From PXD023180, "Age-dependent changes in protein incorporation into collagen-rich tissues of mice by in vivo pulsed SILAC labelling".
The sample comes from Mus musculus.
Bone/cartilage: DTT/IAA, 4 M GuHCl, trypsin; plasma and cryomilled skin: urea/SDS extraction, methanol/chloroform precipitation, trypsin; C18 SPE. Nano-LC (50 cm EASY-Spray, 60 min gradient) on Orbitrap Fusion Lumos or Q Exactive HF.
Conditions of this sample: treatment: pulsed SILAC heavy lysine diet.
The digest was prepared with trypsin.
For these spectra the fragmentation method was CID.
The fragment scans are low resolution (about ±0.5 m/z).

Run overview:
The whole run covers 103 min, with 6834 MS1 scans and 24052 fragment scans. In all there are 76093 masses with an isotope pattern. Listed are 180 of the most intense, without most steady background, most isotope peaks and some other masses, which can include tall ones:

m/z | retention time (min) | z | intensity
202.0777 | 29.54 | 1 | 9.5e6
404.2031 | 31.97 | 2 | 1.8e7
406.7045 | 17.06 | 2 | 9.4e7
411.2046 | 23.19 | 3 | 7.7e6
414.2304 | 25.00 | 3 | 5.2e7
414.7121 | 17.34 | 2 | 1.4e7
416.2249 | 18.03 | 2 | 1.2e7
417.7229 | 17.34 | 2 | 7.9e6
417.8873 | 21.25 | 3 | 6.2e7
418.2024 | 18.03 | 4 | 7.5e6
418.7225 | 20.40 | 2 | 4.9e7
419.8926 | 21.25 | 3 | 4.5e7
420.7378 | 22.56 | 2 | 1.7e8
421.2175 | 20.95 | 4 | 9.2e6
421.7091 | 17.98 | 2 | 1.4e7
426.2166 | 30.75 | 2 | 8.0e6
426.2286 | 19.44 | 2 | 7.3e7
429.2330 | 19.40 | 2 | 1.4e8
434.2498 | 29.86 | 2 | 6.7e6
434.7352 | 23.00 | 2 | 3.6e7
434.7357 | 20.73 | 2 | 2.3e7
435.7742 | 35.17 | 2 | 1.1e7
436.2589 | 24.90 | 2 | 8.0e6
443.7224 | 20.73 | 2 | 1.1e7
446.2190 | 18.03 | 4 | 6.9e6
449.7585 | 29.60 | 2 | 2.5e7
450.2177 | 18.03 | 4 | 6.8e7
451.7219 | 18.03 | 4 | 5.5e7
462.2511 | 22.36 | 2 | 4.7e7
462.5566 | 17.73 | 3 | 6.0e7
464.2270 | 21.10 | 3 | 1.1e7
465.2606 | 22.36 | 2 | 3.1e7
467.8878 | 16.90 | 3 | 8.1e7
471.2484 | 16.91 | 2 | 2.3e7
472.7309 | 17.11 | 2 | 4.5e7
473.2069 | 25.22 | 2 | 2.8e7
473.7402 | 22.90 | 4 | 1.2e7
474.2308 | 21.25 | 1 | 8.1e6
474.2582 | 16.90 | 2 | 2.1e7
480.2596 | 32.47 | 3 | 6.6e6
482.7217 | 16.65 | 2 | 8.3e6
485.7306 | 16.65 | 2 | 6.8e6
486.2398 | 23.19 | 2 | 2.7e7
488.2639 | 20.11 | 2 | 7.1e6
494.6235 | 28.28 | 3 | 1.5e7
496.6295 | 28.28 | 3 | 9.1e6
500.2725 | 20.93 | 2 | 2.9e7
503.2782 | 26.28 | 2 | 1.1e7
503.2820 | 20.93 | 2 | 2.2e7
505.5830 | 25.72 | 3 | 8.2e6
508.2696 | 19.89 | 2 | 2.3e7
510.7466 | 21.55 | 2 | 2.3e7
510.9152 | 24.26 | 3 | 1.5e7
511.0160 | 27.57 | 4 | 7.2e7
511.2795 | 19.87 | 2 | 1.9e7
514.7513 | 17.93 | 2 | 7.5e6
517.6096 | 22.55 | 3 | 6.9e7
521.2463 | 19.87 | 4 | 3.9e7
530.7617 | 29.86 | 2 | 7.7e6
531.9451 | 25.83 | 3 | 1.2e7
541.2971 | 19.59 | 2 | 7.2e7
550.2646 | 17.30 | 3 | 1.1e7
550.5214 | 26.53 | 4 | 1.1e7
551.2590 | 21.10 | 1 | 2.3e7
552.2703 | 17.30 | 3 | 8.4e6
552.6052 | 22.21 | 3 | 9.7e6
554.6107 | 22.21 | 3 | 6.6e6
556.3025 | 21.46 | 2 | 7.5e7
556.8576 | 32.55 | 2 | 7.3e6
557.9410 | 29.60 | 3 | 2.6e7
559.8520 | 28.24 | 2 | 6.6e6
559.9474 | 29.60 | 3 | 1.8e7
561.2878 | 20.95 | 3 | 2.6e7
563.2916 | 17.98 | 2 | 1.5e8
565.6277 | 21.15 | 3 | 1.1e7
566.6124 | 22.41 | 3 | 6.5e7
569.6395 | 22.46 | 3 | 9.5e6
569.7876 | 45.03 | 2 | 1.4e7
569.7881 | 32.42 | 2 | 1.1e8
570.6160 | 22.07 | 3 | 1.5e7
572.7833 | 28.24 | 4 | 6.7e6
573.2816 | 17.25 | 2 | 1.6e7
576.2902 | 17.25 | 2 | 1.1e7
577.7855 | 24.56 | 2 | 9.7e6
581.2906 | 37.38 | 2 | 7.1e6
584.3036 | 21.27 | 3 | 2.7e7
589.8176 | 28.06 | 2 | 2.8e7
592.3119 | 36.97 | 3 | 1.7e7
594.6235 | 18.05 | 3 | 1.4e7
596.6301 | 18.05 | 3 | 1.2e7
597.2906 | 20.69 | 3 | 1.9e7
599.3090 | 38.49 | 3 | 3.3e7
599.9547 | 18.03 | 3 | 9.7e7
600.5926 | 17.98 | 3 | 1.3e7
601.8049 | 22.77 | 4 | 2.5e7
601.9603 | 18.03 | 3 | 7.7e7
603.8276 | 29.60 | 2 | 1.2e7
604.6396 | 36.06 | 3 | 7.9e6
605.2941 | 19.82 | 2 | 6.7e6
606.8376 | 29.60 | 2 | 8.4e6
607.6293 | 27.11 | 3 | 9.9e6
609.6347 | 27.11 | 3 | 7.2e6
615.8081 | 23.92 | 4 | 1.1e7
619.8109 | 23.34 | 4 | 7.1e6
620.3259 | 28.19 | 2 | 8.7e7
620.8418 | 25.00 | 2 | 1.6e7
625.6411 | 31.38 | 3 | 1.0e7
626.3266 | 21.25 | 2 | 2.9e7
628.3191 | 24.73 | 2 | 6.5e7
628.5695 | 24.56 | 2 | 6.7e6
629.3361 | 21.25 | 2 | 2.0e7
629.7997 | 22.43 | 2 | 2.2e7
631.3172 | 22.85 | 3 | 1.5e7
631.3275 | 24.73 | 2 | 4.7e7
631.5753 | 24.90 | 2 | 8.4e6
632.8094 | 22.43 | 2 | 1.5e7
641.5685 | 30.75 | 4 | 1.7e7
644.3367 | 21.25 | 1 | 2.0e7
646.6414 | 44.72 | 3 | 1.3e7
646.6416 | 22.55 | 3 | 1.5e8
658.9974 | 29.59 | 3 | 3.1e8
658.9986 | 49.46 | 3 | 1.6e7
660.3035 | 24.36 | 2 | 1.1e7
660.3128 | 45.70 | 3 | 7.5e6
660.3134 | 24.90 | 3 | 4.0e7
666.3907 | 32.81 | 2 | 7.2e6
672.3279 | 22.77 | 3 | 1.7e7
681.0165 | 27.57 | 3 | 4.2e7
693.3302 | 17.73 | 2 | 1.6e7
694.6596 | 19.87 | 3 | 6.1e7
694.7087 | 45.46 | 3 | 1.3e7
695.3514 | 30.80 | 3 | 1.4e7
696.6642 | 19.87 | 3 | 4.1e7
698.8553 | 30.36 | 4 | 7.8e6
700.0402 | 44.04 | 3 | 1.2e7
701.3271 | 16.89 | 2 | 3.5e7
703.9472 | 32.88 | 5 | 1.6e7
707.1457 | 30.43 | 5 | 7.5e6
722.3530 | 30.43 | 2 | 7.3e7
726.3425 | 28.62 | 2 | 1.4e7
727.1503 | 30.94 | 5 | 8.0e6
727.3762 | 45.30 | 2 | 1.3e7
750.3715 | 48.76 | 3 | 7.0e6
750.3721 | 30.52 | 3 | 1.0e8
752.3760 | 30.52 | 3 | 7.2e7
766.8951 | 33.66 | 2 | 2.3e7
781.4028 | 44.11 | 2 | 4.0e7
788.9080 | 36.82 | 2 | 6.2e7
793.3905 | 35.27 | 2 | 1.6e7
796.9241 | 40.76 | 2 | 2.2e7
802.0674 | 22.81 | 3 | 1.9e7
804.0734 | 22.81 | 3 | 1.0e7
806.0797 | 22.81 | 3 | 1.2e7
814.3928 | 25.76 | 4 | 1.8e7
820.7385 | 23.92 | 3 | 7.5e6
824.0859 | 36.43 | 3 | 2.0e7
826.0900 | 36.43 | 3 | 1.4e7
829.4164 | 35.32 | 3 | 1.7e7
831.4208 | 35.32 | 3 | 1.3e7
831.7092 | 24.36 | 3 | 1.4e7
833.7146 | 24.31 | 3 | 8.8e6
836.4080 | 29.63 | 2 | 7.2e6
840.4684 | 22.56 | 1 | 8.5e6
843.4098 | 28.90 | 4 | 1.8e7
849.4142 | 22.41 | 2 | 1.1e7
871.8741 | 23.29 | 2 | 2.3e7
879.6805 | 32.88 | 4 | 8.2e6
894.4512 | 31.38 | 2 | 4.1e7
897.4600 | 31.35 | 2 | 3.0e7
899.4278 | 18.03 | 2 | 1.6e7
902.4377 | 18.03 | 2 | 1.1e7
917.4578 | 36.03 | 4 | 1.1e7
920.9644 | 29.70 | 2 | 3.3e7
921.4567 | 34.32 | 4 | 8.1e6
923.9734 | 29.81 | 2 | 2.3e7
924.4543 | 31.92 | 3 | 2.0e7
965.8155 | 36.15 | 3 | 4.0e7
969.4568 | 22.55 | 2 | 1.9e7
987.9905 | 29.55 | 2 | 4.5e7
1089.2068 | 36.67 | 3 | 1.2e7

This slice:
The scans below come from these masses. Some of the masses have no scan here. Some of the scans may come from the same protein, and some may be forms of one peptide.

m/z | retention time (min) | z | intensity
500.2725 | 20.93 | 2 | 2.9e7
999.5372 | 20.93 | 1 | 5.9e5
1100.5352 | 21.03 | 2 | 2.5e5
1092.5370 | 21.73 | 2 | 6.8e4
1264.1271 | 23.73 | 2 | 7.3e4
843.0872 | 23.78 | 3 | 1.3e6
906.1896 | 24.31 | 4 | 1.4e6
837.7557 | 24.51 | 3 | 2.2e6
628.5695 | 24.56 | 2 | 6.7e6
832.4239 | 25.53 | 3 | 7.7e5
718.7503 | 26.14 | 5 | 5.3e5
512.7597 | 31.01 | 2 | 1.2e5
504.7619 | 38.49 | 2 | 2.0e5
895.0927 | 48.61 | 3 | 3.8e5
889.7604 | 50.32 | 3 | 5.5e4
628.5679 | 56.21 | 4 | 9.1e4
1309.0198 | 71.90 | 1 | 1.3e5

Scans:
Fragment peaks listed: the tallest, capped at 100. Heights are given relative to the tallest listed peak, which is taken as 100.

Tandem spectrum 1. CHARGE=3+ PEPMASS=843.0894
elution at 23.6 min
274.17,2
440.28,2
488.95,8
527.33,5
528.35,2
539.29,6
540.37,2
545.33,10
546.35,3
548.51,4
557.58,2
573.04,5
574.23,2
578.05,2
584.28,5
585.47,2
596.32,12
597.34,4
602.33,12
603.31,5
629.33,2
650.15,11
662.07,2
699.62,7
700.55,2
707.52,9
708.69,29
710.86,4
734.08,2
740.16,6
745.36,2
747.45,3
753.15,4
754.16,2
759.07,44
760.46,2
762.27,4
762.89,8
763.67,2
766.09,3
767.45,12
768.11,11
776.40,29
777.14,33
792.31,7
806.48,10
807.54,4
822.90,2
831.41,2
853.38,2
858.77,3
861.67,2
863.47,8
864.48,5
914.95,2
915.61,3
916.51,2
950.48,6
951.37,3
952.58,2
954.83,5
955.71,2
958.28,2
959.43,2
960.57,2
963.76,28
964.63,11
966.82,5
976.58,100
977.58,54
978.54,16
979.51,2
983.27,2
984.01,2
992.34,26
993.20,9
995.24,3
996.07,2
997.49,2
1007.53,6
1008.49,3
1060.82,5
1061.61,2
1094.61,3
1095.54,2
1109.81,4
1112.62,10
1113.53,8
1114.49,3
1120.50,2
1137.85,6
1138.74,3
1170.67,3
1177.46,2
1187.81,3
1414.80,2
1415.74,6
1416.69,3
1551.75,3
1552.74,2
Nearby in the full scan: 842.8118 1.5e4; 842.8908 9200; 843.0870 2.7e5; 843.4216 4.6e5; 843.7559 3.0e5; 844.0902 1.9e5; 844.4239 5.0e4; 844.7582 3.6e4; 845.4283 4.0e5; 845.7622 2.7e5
Shortlist: {"GPVGPHGPP(ox)GKDGTSGHP(ox)GPIGPP(ox)GPR": "60%", "GPVGPHGPP(ox)GKDGTSGHP(ox)GPIGPPGP(ox)R": "5%"}
Same sequence; the site is what is uncertain.
Source protein: Collagen alpha-1(III) chain (Col3a1, P08121), if the peptide is right
Annotation, taking the likeliest candidate:
527.33	b6-18
528.35	b6-18 13C
539.29	y5
540.37	y5 13C
545.33	b6
546.35	b6 13C
584.28	b7-18
585.47	b7-18 13C
596.32	y6
597.34	y6 13C
602.33	b7
603.31	b7 13C
707.52	y22^3+ or b16^2+
708.69	y15^2+
759.07	y24^3+
766.09	y16^2+
767.45	b17-18^2+
776.40	b17^2+
806.48	y8
807.54	y8 13C
861.67	b19^2+
863.47	y9
864.48	y9 13C
963.76	y20^2+
976.58	y10
977.58	y10 13C
992.34	y21^2+
995.24	b22^2+
1094.61	b12-18
1095.54	b12-18 13C
1112.62	b12
1170.67	y12
1415.74	y15
1416.69	y15 13C
1551.75	b17
1552.74	b17 13C

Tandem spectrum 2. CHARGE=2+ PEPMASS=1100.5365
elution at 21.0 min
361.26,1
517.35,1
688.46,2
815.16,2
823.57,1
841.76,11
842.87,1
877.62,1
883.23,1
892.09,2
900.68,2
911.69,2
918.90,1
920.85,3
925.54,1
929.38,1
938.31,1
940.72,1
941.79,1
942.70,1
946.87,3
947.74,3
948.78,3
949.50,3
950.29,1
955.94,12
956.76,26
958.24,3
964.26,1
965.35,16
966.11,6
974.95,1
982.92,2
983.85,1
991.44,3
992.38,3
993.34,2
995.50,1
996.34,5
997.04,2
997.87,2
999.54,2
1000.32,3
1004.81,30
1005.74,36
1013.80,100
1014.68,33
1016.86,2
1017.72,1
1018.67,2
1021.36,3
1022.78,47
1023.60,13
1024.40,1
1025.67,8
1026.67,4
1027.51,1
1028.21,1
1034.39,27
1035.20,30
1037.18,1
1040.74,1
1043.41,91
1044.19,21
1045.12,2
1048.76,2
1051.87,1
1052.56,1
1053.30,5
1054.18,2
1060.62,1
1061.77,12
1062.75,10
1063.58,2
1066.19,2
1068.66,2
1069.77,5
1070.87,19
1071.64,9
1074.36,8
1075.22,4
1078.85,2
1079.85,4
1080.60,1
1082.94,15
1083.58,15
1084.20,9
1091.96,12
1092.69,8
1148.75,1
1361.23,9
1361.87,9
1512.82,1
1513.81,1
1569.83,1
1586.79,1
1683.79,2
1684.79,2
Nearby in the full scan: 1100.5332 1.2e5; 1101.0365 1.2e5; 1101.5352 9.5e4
Shortlist: {"DGTSGHP(ox)GPIGPP(ox)GPRGNRGER": "45%"}
Source protein: Collagen alpha-1(III) chain (Col3a1, P08121), if the peptide is right
Annotation:
992.38	b11
993.34	b11 13C
1005.74	y20-18^2+
1013.80	b21^2+
1043.41	y21^2+

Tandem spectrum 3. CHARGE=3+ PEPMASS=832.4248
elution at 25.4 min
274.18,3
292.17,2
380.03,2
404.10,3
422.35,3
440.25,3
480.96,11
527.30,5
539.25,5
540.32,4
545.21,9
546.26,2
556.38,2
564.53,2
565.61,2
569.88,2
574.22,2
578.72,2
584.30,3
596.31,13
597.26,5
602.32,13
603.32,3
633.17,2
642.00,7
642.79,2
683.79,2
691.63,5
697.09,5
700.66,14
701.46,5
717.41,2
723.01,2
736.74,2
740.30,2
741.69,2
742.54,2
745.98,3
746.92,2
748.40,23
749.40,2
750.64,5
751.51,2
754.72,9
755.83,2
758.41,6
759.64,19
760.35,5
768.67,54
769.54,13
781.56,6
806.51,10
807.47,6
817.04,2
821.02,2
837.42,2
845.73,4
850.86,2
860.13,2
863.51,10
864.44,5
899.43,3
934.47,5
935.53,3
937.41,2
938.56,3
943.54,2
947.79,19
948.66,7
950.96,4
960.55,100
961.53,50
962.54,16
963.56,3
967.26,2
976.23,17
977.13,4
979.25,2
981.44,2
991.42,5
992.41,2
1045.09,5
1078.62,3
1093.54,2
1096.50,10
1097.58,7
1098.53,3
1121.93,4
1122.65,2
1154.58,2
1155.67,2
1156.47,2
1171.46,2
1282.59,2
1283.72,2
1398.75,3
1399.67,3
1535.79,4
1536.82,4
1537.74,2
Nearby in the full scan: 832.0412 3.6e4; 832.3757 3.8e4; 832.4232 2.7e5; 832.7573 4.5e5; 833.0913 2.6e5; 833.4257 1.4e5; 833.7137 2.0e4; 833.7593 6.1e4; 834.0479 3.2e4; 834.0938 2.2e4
Shortlist: {"GPVGPHGPPGKDGTSGHPGPIGPP(ox)GPR": "65%"}
Source protein: Collagen alpha-1(III) chain (Col3a1, P08121), if the peptide is right
Annotation:
480.96	y10^2+
527.30	b6-18
539.25	y5
545.21	b6 or b18^3+
584.30	b7-18
596.31	y6
597.26	y6 13C
602.32	b7
603.32	b7 13C
700.66	y15^2+
748.40	y24^3+
759.64	b17-18^2+
768.67	b17^2+
806.51	y8
807.47	y8 13C
817.04	b18^2+
863.51	y9
864.44	y9 13C
947.79	y20^2+
960.55	y10
961.53	y10 13C
976.23	y21^2+
981.44	b11
1078.62	b12-18
1096.50	b12
1154.58	y12
1155.67	y12 13C
1398.75	b16
1399.67	y15
1535.79	b17
1536.82	b17 13C

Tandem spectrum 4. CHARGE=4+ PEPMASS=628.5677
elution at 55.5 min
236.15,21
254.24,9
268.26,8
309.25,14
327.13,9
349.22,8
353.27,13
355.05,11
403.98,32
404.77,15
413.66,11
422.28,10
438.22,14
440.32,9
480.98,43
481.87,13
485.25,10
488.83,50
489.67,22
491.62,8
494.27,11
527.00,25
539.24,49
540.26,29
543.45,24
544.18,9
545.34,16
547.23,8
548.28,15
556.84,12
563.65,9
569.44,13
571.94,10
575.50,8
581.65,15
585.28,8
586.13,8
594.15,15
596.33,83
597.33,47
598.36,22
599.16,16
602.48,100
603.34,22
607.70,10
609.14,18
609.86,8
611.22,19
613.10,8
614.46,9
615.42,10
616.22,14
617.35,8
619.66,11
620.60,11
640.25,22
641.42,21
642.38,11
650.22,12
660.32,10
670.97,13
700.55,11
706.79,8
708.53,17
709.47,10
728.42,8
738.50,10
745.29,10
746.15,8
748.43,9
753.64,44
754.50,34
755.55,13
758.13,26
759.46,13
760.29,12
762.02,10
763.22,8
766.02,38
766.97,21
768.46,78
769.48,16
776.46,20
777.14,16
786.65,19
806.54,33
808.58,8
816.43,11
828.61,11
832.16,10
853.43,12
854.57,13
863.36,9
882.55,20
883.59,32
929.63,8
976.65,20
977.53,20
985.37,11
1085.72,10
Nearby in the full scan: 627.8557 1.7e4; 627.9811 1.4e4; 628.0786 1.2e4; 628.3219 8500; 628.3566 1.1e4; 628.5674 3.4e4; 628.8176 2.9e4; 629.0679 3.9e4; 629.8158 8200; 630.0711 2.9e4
Shortlist: {"GPVGPHGPPGKDGTSGHP(ox)GPIGPP(ox)GPR": "55%", "GPVGPHGPPGKDGTSGHP(ox)GPIGPPGP(ox)R": "5%", "GPVGPHGPP(ox)GKDGTSGHPGPIGPP(ox)GPR": "5%"}
Same sequence; the site is what is uncertain.
Source protein: Collagen alpha-1(III) chain (Col3a1, P08121), if the peptide is right
Annotation, taking the likeliest candidate:
236.15	b3-18
254.24	b3 or y2-18
403.98	y8^2+
488.83	y10^2+
539.24	y5
545.34	b6
596.33	y6
602.48	b7
603.34	b7 13C
708.53	y15^2+
753.64	y24^3+
766.02	y16^2+
768.46	b17^2+
806.54	y8
853.43	b10 or b19^2+
863.36	y9
976.65	y10

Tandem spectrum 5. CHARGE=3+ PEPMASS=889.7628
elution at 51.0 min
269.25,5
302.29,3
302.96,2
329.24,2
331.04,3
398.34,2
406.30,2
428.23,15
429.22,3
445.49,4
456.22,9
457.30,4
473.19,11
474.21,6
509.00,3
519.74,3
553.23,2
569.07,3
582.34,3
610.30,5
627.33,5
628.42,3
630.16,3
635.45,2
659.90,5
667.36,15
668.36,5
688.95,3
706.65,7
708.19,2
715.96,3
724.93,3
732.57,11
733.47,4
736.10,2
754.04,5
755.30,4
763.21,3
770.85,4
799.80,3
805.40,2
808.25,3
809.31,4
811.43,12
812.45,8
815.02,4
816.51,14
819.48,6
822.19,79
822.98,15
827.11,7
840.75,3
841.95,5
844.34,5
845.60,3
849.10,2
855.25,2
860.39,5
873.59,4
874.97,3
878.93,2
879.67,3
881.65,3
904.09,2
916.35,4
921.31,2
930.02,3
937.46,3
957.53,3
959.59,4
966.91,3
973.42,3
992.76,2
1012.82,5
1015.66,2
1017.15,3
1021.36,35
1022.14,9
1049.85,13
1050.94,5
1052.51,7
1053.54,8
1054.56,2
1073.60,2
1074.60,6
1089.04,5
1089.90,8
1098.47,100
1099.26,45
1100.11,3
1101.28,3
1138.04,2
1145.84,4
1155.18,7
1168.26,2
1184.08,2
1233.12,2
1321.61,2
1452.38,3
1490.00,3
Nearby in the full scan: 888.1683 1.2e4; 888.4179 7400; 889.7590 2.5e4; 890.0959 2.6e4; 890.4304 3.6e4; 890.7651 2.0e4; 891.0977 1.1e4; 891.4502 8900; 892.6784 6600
Shortlist: {"GFPGNPGPP(ox)GSP(ox)GAAGHQGAIGSP(ox)GPAGPR": "35%"}
Source protein: Collagen alpha-1(III) chain (Col3a1, P08121), if the peptide is right
Annotation:
329.24	y3
456.22	b5-17
473.19	b5
553.23	b6-17
627.33	b7
667.36	y7
668.36	y7 13C
732.57	y25^3+
811.43	y9
812.45	y9 13C
822.19	y28^3+
957.53	b22^2+
1021.36	y23^2+
1049.85	y24^2+
1052.51	y12
1098.47	y25^2+
1155.18	y26^2+

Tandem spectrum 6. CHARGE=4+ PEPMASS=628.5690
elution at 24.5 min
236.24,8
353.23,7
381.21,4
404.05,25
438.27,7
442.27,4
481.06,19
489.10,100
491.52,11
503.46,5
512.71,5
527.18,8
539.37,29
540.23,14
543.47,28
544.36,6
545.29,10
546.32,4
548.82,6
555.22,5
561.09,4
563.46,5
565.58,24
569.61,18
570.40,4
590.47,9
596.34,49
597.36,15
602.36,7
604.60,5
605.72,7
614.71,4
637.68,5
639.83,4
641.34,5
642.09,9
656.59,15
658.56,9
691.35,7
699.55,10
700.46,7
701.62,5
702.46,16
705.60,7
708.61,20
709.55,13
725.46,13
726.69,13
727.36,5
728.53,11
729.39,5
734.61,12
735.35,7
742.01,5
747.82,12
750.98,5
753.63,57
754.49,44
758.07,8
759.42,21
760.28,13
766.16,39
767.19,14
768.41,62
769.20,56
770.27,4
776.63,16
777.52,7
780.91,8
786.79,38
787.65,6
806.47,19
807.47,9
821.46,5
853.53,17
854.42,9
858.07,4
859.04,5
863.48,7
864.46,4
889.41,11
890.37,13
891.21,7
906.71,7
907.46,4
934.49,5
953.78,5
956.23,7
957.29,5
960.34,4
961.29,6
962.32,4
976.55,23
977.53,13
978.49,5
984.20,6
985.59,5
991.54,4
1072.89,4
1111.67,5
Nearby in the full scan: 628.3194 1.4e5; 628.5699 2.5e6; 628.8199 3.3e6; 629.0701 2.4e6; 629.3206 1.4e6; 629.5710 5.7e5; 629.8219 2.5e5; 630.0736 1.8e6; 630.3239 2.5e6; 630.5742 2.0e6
Shortlist: {"GPVGPHGPPGKDGTSGHP(ox)GPIGPP(ox)GPR": "65%"}
Source protein: Collagen alpha-1(III) chain (Col3a1, P08121), if the peptide is right
Annotation:
404.05	y8^2+
442.27	y4
489.10	y10^2+
491.52	b11^2+
539.37	y5
540.23	y5 13C
545.29	b6
546.32	b6 13C
569.61	b19^3+
596.34	y6
597.36	y6 13C
602.36	b7
656.59	y21^3+
658.56	b22^3+
708.61	y15^2+
734.61	y23^3+
753.63	y24^3+
759.42	b17-18^2+
766.16	y16^2+
768.41	b17^2+
786.79	y25^3+
806.47	y8
807.47	y8 13C
853.53	b10 or b19^2+
863.48	y9
864.46	y9 13C
976.55	y10
977.53	y10 13C
984.20	y21^2+

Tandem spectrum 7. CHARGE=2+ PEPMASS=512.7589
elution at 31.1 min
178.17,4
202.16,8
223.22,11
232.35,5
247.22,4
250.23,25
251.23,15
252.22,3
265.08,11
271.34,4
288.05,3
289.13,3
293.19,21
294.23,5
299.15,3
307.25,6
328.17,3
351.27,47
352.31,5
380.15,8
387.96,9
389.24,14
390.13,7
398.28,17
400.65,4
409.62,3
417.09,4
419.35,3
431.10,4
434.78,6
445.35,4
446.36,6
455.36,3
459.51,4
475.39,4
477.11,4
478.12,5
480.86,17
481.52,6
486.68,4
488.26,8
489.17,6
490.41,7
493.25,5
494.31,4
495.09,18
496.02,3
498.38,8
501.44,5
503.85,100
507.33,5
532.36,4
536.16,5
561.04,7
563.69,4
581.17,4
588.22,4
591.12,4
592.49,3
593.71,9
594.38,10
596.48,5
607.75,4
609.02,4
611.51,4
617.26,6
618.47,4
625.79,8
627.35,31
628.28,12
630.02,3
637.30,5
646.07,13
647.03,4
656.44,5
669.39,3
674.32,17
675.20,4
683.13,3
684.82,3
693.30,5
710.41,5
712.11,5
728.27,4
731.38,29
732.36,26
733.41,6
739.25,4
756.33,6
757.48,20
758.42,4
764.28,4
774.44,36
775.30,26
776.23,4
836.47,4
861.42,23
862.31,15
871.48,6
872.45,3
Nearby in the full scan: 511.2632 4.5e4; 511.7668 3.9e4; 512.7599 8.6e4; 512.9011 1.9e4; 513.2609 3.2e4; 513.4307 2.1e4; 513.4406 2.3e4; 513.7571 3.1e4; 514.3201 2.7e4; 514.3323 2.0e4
Shortlist: {"YSM(ox)YLTPK(+6)": "99%"}
Source protein: Tripartite motif-containing protein 29 (Trim29, Q8R2Q0)
Annotation:
223.22	a2
250.23	y2
351.27	y3
352.31	y3 13C
380.15	b3-18
387.96	y6^2+
398.28	b3
446.36	y4-18
503.85	prec-18^2+
627.35	y5
628.28	y5 13C
674.32	b5
675.20	b5 13C
757.48	b6-18 or y6-17
774.44	y6
861.42	y7
862.31	y7 13C

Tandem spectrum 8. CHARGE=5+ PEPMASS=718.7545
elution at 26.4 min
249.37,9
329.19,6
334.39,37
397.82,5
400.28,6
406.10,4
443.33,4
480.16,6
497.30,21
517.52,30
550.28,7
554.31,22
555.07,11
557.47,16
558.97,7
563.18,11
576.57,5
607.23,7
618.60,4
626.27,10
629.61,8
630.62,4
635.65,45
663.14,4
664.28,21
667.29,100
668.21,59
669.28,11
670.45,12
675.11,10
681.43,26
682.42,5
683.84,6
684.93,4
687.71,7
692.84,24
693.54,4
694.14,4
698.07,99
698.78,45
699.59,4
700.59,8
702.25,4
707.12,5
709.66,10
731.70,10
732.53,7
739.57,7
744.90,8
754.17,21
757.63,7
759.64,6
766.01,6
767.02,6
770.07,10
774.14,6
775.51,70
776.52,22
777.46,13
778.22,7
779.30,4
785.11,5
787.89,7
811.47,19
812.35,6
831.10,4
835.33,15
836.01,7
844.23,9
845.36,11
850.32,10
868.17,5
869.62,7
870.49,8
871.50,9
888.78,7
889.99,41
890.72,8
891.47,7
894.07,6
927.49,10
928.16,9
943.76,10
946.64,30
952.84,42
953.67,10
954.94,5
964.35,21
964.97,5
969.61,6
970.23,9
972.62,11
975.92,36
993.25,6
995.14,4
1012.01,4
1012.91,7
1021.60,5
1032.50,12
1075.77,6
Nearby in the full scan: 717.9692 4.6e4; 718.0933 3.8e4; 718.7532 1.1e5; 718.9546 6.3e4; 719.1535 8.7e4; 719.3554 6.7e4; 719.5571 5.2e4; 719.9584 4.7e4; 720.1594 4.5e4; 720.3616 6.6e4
Shortlist: {"GSNGIKGHRGFP(ox)GNPGPP(ox)GSP(ox)GAAGHQGAIGSP(ox)GPAGPR": "35%", "GSNGIKGHRGFPGNP(ox)GPP(ox)GSP(ox)GAAGHQGAIGSP(ox)GPAGPR": "10%", "GSNGIKGHRGFP(ox)GNP(ox)GPP(ox)GSPGAAGHQGAIGSP(ox)GPAGPR": "10%", "GSNGIKGHRGFP(ox)GNP(ox)GPPGSP(ox)GAAGHQGAIGSP(ox)GPAGPR": "10%"}
Same sequence; the site is what is uncertain.
Source protein: Collagen alpha-1(III) chain (Col3a1, P08121), if the peptide is right
Annotation, taking the likeliest candidate:
249.37	y5^2+
329.19	y3
334.39	y7^2+
400.28	y4
497.30	y5
554.31	y6
563.18	y19^3+
635.65	b20^3+
667.29	y7
698.78	b14^2+
754.17	y8
775.51	b16^2+
811.47	y9
812.35	y9 13C
844.23	y19^2+
952.84	b20^2+
972.62	y22^2+

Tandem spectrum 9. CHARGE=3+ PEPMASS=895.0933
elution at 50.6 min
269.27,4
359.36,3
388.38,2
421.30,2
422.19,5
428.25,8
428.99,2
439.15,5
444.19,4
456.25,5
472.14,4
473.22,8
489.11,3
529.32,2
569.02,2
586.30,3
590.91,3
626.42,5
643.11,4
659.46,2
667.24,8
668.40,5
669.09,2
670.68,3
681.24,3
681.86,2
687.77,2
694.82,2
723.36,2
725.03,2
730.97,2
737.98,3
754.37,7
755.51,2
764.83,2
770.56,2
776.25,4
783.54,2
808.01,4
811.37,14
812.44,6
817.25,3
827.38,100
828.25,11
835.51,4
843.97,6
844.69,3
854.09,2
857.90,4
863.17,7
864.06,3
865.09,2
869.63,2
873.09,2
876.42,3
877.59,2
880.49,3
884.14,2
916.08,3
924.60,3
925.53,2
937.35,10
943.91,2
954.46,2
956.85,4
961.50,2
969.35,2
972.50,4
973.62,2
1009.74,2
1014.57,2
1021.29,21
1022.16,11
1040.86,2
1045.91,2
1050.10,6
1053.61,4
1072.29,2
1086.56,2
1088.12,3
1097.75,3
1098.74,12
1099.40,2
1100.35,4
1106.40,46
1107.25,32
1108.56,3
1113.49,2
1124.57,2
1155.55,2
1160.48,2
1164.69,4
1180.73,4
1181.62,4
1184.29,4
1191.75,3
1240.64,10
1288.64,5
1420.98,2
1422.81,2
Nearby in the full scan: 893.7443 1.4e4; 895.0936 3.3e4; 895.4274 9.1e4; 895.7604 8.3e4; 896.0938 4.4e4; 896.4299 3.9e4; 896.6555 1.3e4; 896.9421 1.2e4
Shortlist: {"GFPGNP(ox)GPP(ox)GSP(ox)GAAGHQGAIGSP(ox)GPAGPR": "65%"}
Source protein: Collagen alpha-1(III) chain (Col3a1, P08121), if the peptide is right
Annotation:
473.22	b5
586.30	b6
667.24	y7
754.37	y8
755.51	y8 13C
811.37	y9
812.44	y9 13C
827.38	y28^3+
843.97	y19^2+
880.49	b20^2+
916.08	y21^2+
924.60	y10
925.53	y10 13C
937.35	b21^2+
972.50	y22^2+
1021.29	y23^2+
1106.40	y25^2+
1180.73	y13
1191.75	y27^2+

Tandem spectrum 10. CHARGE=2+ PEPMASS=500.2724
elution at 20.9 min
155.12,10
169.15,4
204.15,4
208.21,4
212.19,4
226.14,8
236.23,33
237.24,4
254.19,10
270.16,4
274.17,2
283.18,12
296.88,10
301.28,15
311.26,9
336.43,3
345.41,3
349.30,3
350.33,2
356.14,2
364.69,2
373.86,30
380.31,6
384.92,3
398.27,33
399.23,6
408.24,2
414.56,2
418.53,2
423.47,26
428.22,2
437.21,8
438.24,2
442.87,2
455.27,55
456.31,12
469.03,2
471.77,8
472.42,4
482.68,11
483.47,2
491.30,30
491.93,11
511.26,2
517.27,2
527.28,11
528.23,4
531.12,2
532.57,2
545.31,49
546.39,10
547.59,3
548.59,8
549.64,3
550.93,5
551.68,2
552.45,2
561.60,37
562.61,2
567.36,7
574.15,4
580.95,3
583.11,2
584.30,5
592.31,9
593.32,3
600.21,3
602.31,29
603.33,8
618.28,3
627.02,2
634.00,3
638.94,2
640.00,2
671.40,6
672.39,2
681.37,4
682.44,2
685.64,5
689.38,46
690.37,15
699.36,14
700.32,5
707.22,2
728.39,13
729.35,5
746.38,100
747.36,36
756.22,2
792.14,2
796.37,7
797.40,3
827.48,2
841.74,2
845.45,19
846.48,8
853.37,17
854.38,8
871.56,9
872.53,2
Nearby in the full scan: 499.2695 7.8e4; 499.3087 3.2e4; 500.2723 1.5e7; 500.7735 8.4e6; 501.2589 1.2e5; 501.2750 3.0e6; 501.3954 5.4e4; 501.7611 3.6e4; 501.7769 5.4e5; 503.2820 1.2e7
Shortlist: {"GPVGPHGPPGK": "99%"}
Source protein: Collagen alpha-1(III) chain (Col3a1, P08121)
Annotation:
155.12	b2
204.15	y2
226.14	a3
236.23	b3-18
254.19	b3
283.18	a4 or y3-18
296.88	y6^2+
301.28	y3
311.26	b4
373.86	y8^2+
398.27	y4
399.23	y4 13C
408.24	b5
423.47	y9^2+
437.21	y5-18
455.27	y5
456.31	y5 13C
471.77	y10^2+
491.30	prec-18^2+
527.28	b6-18
528.23	b6-18 13C
545.31	b6
546.39	b6 13C
584.30	b7-18
592.31	y6
593.32	y6 13C
602.31	b7
603.33	b7 13C
681.37	b8-18
689.38	y7
690.37	y7 13C
699.36	b8
700.32	b8 13C
728.39	y8-18
746.38	y8
747.36	y8 13C
796.37	b9
797.40	b9 13C
845.45	y9
846.48	y9 13C
853.37	b10
854.38	b10 13C

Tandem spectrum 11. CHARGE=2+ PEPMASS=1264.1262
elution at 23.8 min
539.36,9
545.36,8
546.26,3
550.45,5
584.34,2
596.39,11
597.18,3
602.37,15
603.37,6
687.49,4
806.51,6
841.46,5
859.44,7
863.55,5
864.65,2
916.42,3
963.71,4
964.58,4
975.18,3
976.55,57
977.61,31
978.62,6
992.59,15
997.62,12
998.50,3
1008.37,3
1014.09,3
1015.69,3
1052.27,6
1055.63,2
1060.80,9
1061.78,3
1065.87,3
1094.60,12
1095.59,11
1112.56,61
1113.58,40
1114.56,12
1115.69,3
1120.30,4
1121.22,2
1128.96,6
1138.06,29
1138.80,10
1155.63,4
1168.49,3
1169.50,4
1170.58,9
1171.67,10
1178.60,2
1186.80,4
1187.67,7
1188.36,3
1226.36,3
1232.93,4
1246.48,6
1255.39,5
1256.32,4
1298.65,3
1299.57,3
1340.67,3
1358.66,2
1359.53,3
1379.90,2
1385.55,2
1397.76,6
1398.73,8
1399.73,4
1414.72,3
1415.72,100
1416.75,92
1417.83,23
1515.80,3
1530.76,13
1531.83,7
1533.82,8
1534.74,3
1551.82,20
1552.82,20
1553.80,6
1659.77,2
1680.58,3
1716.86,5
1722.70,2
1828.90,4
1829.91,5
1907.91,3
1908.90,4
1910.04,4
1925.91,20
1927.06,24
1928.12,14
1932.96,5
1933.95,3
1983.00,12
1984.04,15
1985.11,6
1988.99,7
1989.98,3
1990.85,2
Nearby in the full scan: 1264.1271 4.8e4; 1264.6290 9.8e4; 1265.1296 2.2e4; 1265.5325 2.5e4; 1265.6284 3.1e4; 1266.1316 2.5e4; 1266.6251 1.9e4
Against scan 10, this peptide measures about 1527.71 Da heavier. Recurring here: that scan's b6 and b7. Shifted by that mass, divided by the ion's charge: scan 10's y3 to 1828.90 (y19 here), y4 to 1925.91 (y20 here), y5 to 1983.00 (y21 here), y6^2+ to 1060.80 (y22^2+ here).
Shortlist: {"GPVGPHGPP(ox)GKDGTSGHP(ox)GPIGPP(ox)GPR": "65%"}
Source protein: Collagen alpha-1(III) chain (Col3a1, P08121), if the peptide is right
Annotation:
539.36	y5
545.36	b6
546.26	b6 13C
584.34	b7-18
596.39	y6
602.37	b7
603.37	b7 13C
806.51	y8
841.46	a10
863.55	y9
864.65	y9 13C
976.55	y10
977.61	y10 13C
997.62	b11
998.50	b11 13C
1060.80	y22^2+
1094.60	b12-18
1112.56	b12
1169.50	b13
1170.58	y12
1358.66	y14
1359.53	y14 13C
1398.73	y15-17
1399.73	y15-17 13C
1414.72	b16
1415.72	y15
1416.75	y15 13C
1530.76	y16
1531.83	y16 13C
1533.82	b17-18
1551.82	b17
1552.82	b17 13C
1828.90	y19
1829.91	y19 13C
1907.91	y20-18
1908.90	y20-17
1910.04	y20-17 13C
1925.91	y20
1927.06	y20 13C
1983.00	y21
1984.04	y21 13C
1988.99	b22
1989.98	b22 13C

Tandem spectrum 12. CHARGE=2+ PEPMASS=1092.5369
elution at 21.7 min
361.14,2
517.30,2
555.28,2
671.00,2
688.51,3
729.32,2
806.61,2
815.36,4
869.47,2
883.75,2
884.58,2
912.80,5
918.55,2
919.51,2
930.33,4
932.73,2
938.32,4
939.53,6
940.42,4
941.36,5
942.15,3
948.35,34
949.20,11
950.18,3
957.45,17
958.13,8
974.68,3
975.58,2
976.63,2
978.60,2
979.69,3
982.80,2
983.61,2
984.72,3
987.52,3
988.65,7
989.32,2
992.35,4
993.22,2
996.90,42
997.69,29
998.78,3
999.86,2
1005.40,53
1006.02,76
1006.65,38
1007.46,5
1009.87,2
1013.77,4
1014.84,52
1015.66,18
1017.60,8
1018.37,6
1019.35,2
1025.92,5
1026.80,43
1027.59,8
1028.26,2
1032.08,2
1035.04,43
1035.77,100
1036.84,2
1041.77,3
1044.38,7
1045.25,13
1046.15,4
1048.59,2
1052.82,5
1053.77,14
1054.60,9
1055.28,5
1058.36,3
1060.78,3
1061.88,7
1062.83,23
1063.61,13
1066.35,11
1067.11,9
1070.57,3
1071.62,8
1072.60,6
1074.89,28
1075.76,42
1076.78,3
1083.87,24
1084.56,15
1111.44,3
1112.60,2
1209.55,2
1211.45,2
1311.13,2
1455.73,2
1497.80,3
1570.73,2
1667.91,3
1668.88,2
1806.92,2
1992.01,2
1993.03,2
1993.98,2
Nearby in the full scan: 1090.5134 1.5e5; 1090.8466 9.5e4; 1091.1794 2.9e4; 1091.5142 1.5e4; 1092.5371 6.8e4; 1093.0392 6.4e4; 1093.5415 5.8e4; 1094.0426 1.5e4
Shortlist: {"DGTSGHPGPIGPP(ox)GPRGNRGER": "40%", "DGTSGHP(ox)GPIGPPGPRGNRGER": "15%", "DGTSGHPGPIGPPGP(ox)RGNRGER": "15%"}
Same sequence; the site is what is uncertain.
Source protein: Collagen alpha-1(III) chain (Col3a1, P08121), if the peptide is right
Annotation, taking the likeliest candidate:
517.30	y4
555.28	b6
688.51	y6
815.36	y16^2+
941.36	y8
976.63	b11
1005.40	b21^2+
1006.65	y20^2+
1035.04	y21^2+
1083.87	prec-18^2+
1111.44	y10
1112.60	y10 13C
1667.91	b18
1668.88	b18 13C
1992.01	b21-18

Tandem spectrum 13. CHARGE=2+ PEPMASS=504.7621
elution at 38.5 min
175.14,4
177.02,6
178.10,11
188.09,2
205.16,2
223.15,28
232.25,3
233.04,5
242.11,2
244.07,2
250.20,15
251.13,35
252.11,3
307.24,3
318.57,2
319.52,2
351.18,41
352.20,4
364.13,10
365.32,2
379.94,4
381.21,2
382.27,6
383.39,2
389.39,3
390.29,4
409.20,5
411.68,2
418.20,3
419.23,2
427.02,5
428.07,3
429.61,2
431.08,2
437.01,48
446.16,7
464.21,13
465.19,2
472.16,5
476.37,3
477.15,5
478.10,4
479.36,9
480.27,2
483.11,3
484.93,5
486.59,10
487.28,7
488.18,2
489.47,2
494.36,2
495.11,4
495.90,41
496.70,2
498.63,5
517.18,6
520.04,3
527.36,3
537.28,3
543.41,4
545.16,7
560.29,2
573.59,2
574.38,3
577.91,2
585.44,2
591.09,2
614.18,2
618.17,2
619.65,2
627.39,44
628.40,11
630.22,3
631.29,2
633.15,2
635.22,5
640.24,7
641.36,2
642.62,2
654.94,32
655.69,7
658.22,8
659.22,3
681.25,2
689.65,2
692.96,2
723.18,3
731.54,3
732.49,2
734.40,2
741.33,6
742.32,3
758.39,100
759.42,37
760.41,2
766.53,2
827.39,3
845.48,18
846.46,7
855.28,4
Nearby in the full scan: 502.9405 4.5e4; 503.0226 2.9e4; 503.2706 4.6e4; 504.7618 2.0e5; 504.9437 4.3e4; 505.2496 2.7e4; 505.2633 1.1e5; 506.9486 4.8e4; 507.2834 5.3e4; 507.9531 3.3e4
Relative to scan 7, the neutral mass is about 15.99 Da lighter. The peaks in common include that scan's y2, y3 and y5. Moved by the same mass: that scan's b3 to 382.27, b5 to 658.22, y6 to 758.39, y7 to 845.48.
Shortlist: {"YSMYLTPK(+6)": "99%"}
Source protein: Tripartite motif-containing protein 29 (Trim29, Q8R2Q0)
Annotation:
223.15	a2
233.04	b2-18
250.20	y2
251.13	b2
351.18	y3
352.20	y3 13C
364.13	b3-18
365.32	b3-18 13C
382.27	b3
383.39	b3 13C
464.21	y4
465.19	y4 13C
495.90	prec-18^2+
545.16	b4
627.39	y5
628.40	y5 13C
640.24	b5-18
641.36	b5-18 13C
658.22	b5
659.22	b5 13C
758.39	y6
827.39	y7-18
845.48	y7
846.46	y7 13C

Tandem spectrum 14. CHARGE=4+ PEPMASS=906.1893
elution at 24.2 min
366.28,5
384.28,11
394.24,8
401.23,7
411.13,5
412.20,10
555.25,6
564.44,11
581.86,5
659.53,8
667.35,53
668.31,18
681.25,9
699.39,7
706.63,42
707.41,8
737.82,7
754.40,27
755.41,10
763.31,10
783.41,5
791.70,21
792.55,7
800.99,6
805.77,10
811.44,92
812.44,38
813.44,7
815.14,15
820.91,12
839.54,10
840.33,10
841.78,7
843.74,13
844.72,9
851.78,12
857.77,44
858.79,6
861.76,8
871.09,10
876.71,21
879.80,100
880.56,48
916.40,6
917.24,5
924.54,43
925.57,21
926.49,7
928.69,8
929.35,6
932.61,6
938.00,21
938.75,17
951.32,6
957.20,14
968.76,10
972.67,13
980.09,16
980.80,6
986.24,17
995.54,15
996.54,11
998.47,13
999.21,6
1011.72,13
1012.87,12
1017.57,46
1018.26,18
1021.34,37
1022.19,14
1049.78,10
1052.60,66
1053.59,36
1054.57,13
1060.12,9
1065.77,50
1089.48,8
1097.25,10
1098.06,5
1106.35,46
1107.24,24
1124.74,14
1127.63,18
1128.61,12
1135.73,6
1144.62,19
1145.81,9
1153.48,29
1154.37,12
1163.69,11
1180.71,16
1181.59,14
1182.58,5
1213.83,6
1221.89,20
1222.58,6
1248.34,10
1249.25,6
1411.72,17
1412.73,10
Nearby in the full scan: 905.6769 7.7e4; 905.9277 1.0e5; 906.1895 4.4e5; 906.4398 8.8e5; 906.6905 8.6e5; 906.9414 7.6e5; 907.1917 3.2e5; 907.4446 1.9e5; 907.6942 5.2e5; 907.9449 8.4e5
Shortlist: {"GSNGIKGH(ox)RGFP(ox)GNP(ox)GPP(ox)GSP(ox)GAAGHQGAIGSP(ox)GPAGPR": "35%"}
Source protein: Collagen alpha-1(III) chain (Col3a1, P08121), if the peptide is right
Annotation:
384.28	b8^2+
401.23	a5
412.20	b5-17
564.44	b11^2+
659.53	y14^2+
667.35	y7
668.31	y7 13C
706.63	b14^2+
754.40	y8
755.41	y8 13C
791.70	b16^2+
811.44	y9
812.44	y9 13C
857.77	b27^3+
924.54	y10
925.57	y10 13C
968.76	b20^2+
972.67	y22^2+
995.54	y11
996.54	y11 13C
1021.34	y23^2+
1049.78	y24^2+
1052.60	y12
1106.35	y25^2+
1124.74	b24^2+
1127.63	b11
1128.61	b11 13C
1180.71	y13
1181.59	y13 13C
1221.89	b26^2+
1222.58	b12-18
1248.34	y28^2+
1411.72	b14
1412.73	b14 13C

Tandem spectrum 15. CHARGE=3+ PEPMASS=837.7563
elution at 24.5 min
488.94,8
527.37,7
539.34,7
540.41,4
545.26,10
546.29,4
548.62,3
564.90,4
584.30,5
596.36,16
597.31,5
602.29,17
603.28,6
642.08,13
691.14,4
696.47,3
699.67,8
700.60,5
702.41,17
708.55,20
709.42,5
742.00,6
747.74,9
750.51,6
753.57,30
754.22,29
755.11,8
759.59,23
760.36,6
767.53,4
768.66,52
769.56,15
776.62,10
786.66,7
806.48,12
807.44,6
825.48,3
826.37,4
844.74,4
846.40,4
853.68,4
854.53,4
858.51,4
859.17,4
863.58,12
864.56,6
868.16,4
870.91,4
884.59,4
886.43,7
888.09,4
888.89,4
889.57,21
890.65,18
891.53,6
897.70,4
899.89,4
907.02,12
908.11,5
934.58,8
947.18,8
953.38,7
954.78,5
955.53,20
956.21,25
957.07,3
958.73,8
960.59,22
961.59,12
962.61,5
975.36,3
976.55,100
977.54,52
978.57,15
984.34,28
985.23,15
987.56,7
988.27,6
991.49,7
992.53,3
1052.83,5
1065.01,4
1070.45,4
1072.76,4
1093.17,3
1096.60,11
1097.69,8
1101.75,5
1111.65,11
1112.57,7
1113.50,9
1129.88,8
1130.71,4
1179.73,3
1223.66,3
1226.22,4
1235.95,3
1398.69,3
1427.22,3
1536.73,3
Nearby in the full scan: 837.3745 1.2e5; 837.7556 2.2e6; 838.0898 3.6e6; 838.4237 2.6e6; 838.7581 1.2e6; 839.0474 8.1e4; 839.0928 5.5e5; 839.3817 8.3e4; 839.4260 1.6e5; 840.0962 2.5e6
Relative to scan 10, this peptide measures about 1511.72 Da heavier. Recurring here: that scan's b6 and b7. Moved by the same mass, divided by the ion's charge: that scan's y8^2+ to 1129.88 (y24^2+ here).
Shortlist: {"GPVGPHGPPGKDGTSGHP(ox)GPIGPP(ox)GPR": "60%", "GPVGPHGPPGKDGTSGHP(ox)GPIGPPGP(ox)R": "5%"}
Same sequence; the site is what is uncertain.
Source protein: Collagen alpha-1(III) chain (Col3a1, P08121), if the peptide is right
Annotation, taking the likeliest candidate:
488.94	y10^2+
539.34	y5
545.26	b6
546.29	b6 13C
584.30	b7-18
596.36	y6
597.31	y6 13C
602.29	b7
603.28	b7 13C
702.41	y22^3+
708.55	y15^2+
753.57	y24^3+
759.59	b17-18^2+
768.66	b17^2+
806.48	y8
807.44	y8 13C
858.51	y18^2+
863.58	y9
864.56	y9 13C
907.02	y19^2+
955.53	y20^2+
958.73	b21^2+
976.55	y10
977.54	y10 13C
984.34	y21^2+
1096.60	b12
1097.69	b12 13C
1111.65	b25-18^2+
1113.50	y11
1129.88	y24^2+
1398.69	b16

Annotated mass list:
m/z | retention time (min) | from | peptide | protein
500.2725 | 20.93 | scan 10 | GPVGPHGPPGK | Col3a1
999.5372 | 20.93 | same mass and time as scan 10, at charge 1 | GPVGPHGPPGK | Col3a1
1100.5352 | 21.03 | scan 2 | DGTSGHP(ox)GPIGPP(ox)GPRGNRGER (only a guess) | Col3a1, if the peptide is right
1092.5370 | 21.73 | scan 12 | DGTSGHPGPIGPP(ox)GPRGNRGER (only a guess) | Col3a1, if the peptide is right
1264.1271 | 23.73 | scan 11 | GPVGPHGPP(ox)GKDGTSGHP(ox)GPIGPP(ox)GPR (uncertain) | Col3a1, if the peptide is right
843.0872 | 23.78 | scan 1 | GPVGPHGPP(ox)GKDGTSGHP(ox)GPIGPP(ox)GPR (uncertain) | Col3a1, if the peptide is right
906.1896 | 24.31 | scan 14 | GSNGIKGH(ox)RGFP(ox)GNP(ox)GPP(ox)GSP(ox)GAAGHQGAIGSP(ox)GPAGPR (only a guess) | Col3a1, if the peptide is right
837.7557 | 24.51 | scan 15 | GPVGPHGPPGKDGTSGHP(ox)GPIGPP(ox)GPR (uncertain) | Col3a1, if the peptide is right
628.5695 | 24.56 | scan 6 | GPVGPHGPPGKDGTSGHP(ox)GPIGPP(ox)GPR (uncertain) | Col3a1, if the peptide is right
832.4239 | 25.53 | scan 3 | GPVGPHGPPGKDGTSGHPGPIGPP(ox)GPR (uncertain) | Col3a1, if the peptide is right
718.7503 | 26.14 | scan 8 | GSNGIKGHRGFP(ox)GNPGPP(ox)GSP(ox)GAAGHQGAIGSP(ox)GPAGPR (only a guess) | Col3a1, if the peptide is right
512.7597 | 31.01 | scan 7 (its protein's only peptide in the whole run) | YSM(ox)YLTPK(+6) | Trim29 (rests on one peptide)
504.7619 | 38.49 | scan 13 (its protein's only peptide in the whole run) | YSMYLTPK(+6) | Trim29 (rests on one peptide)
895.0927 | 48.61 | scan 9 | GFPGNP(ox)GPP(ox)GSP(ox)GAAGHQGAIGSP(ox)GPAGPR (uncertain) | Col3a1, if the peptide is right
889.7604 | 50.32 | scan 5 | GFPGNPGPP(ox)GSP(ox)GAAGHQGAIGSP(ox)GPAGPR (only a guess) | Col3a1, if the peptide is right
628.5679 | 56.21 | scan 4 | GPVGPHGPPGKDGTSGHP(ox)GPIGPP(ox)GPR (uncertain) | Col3a1, if the peptide is right
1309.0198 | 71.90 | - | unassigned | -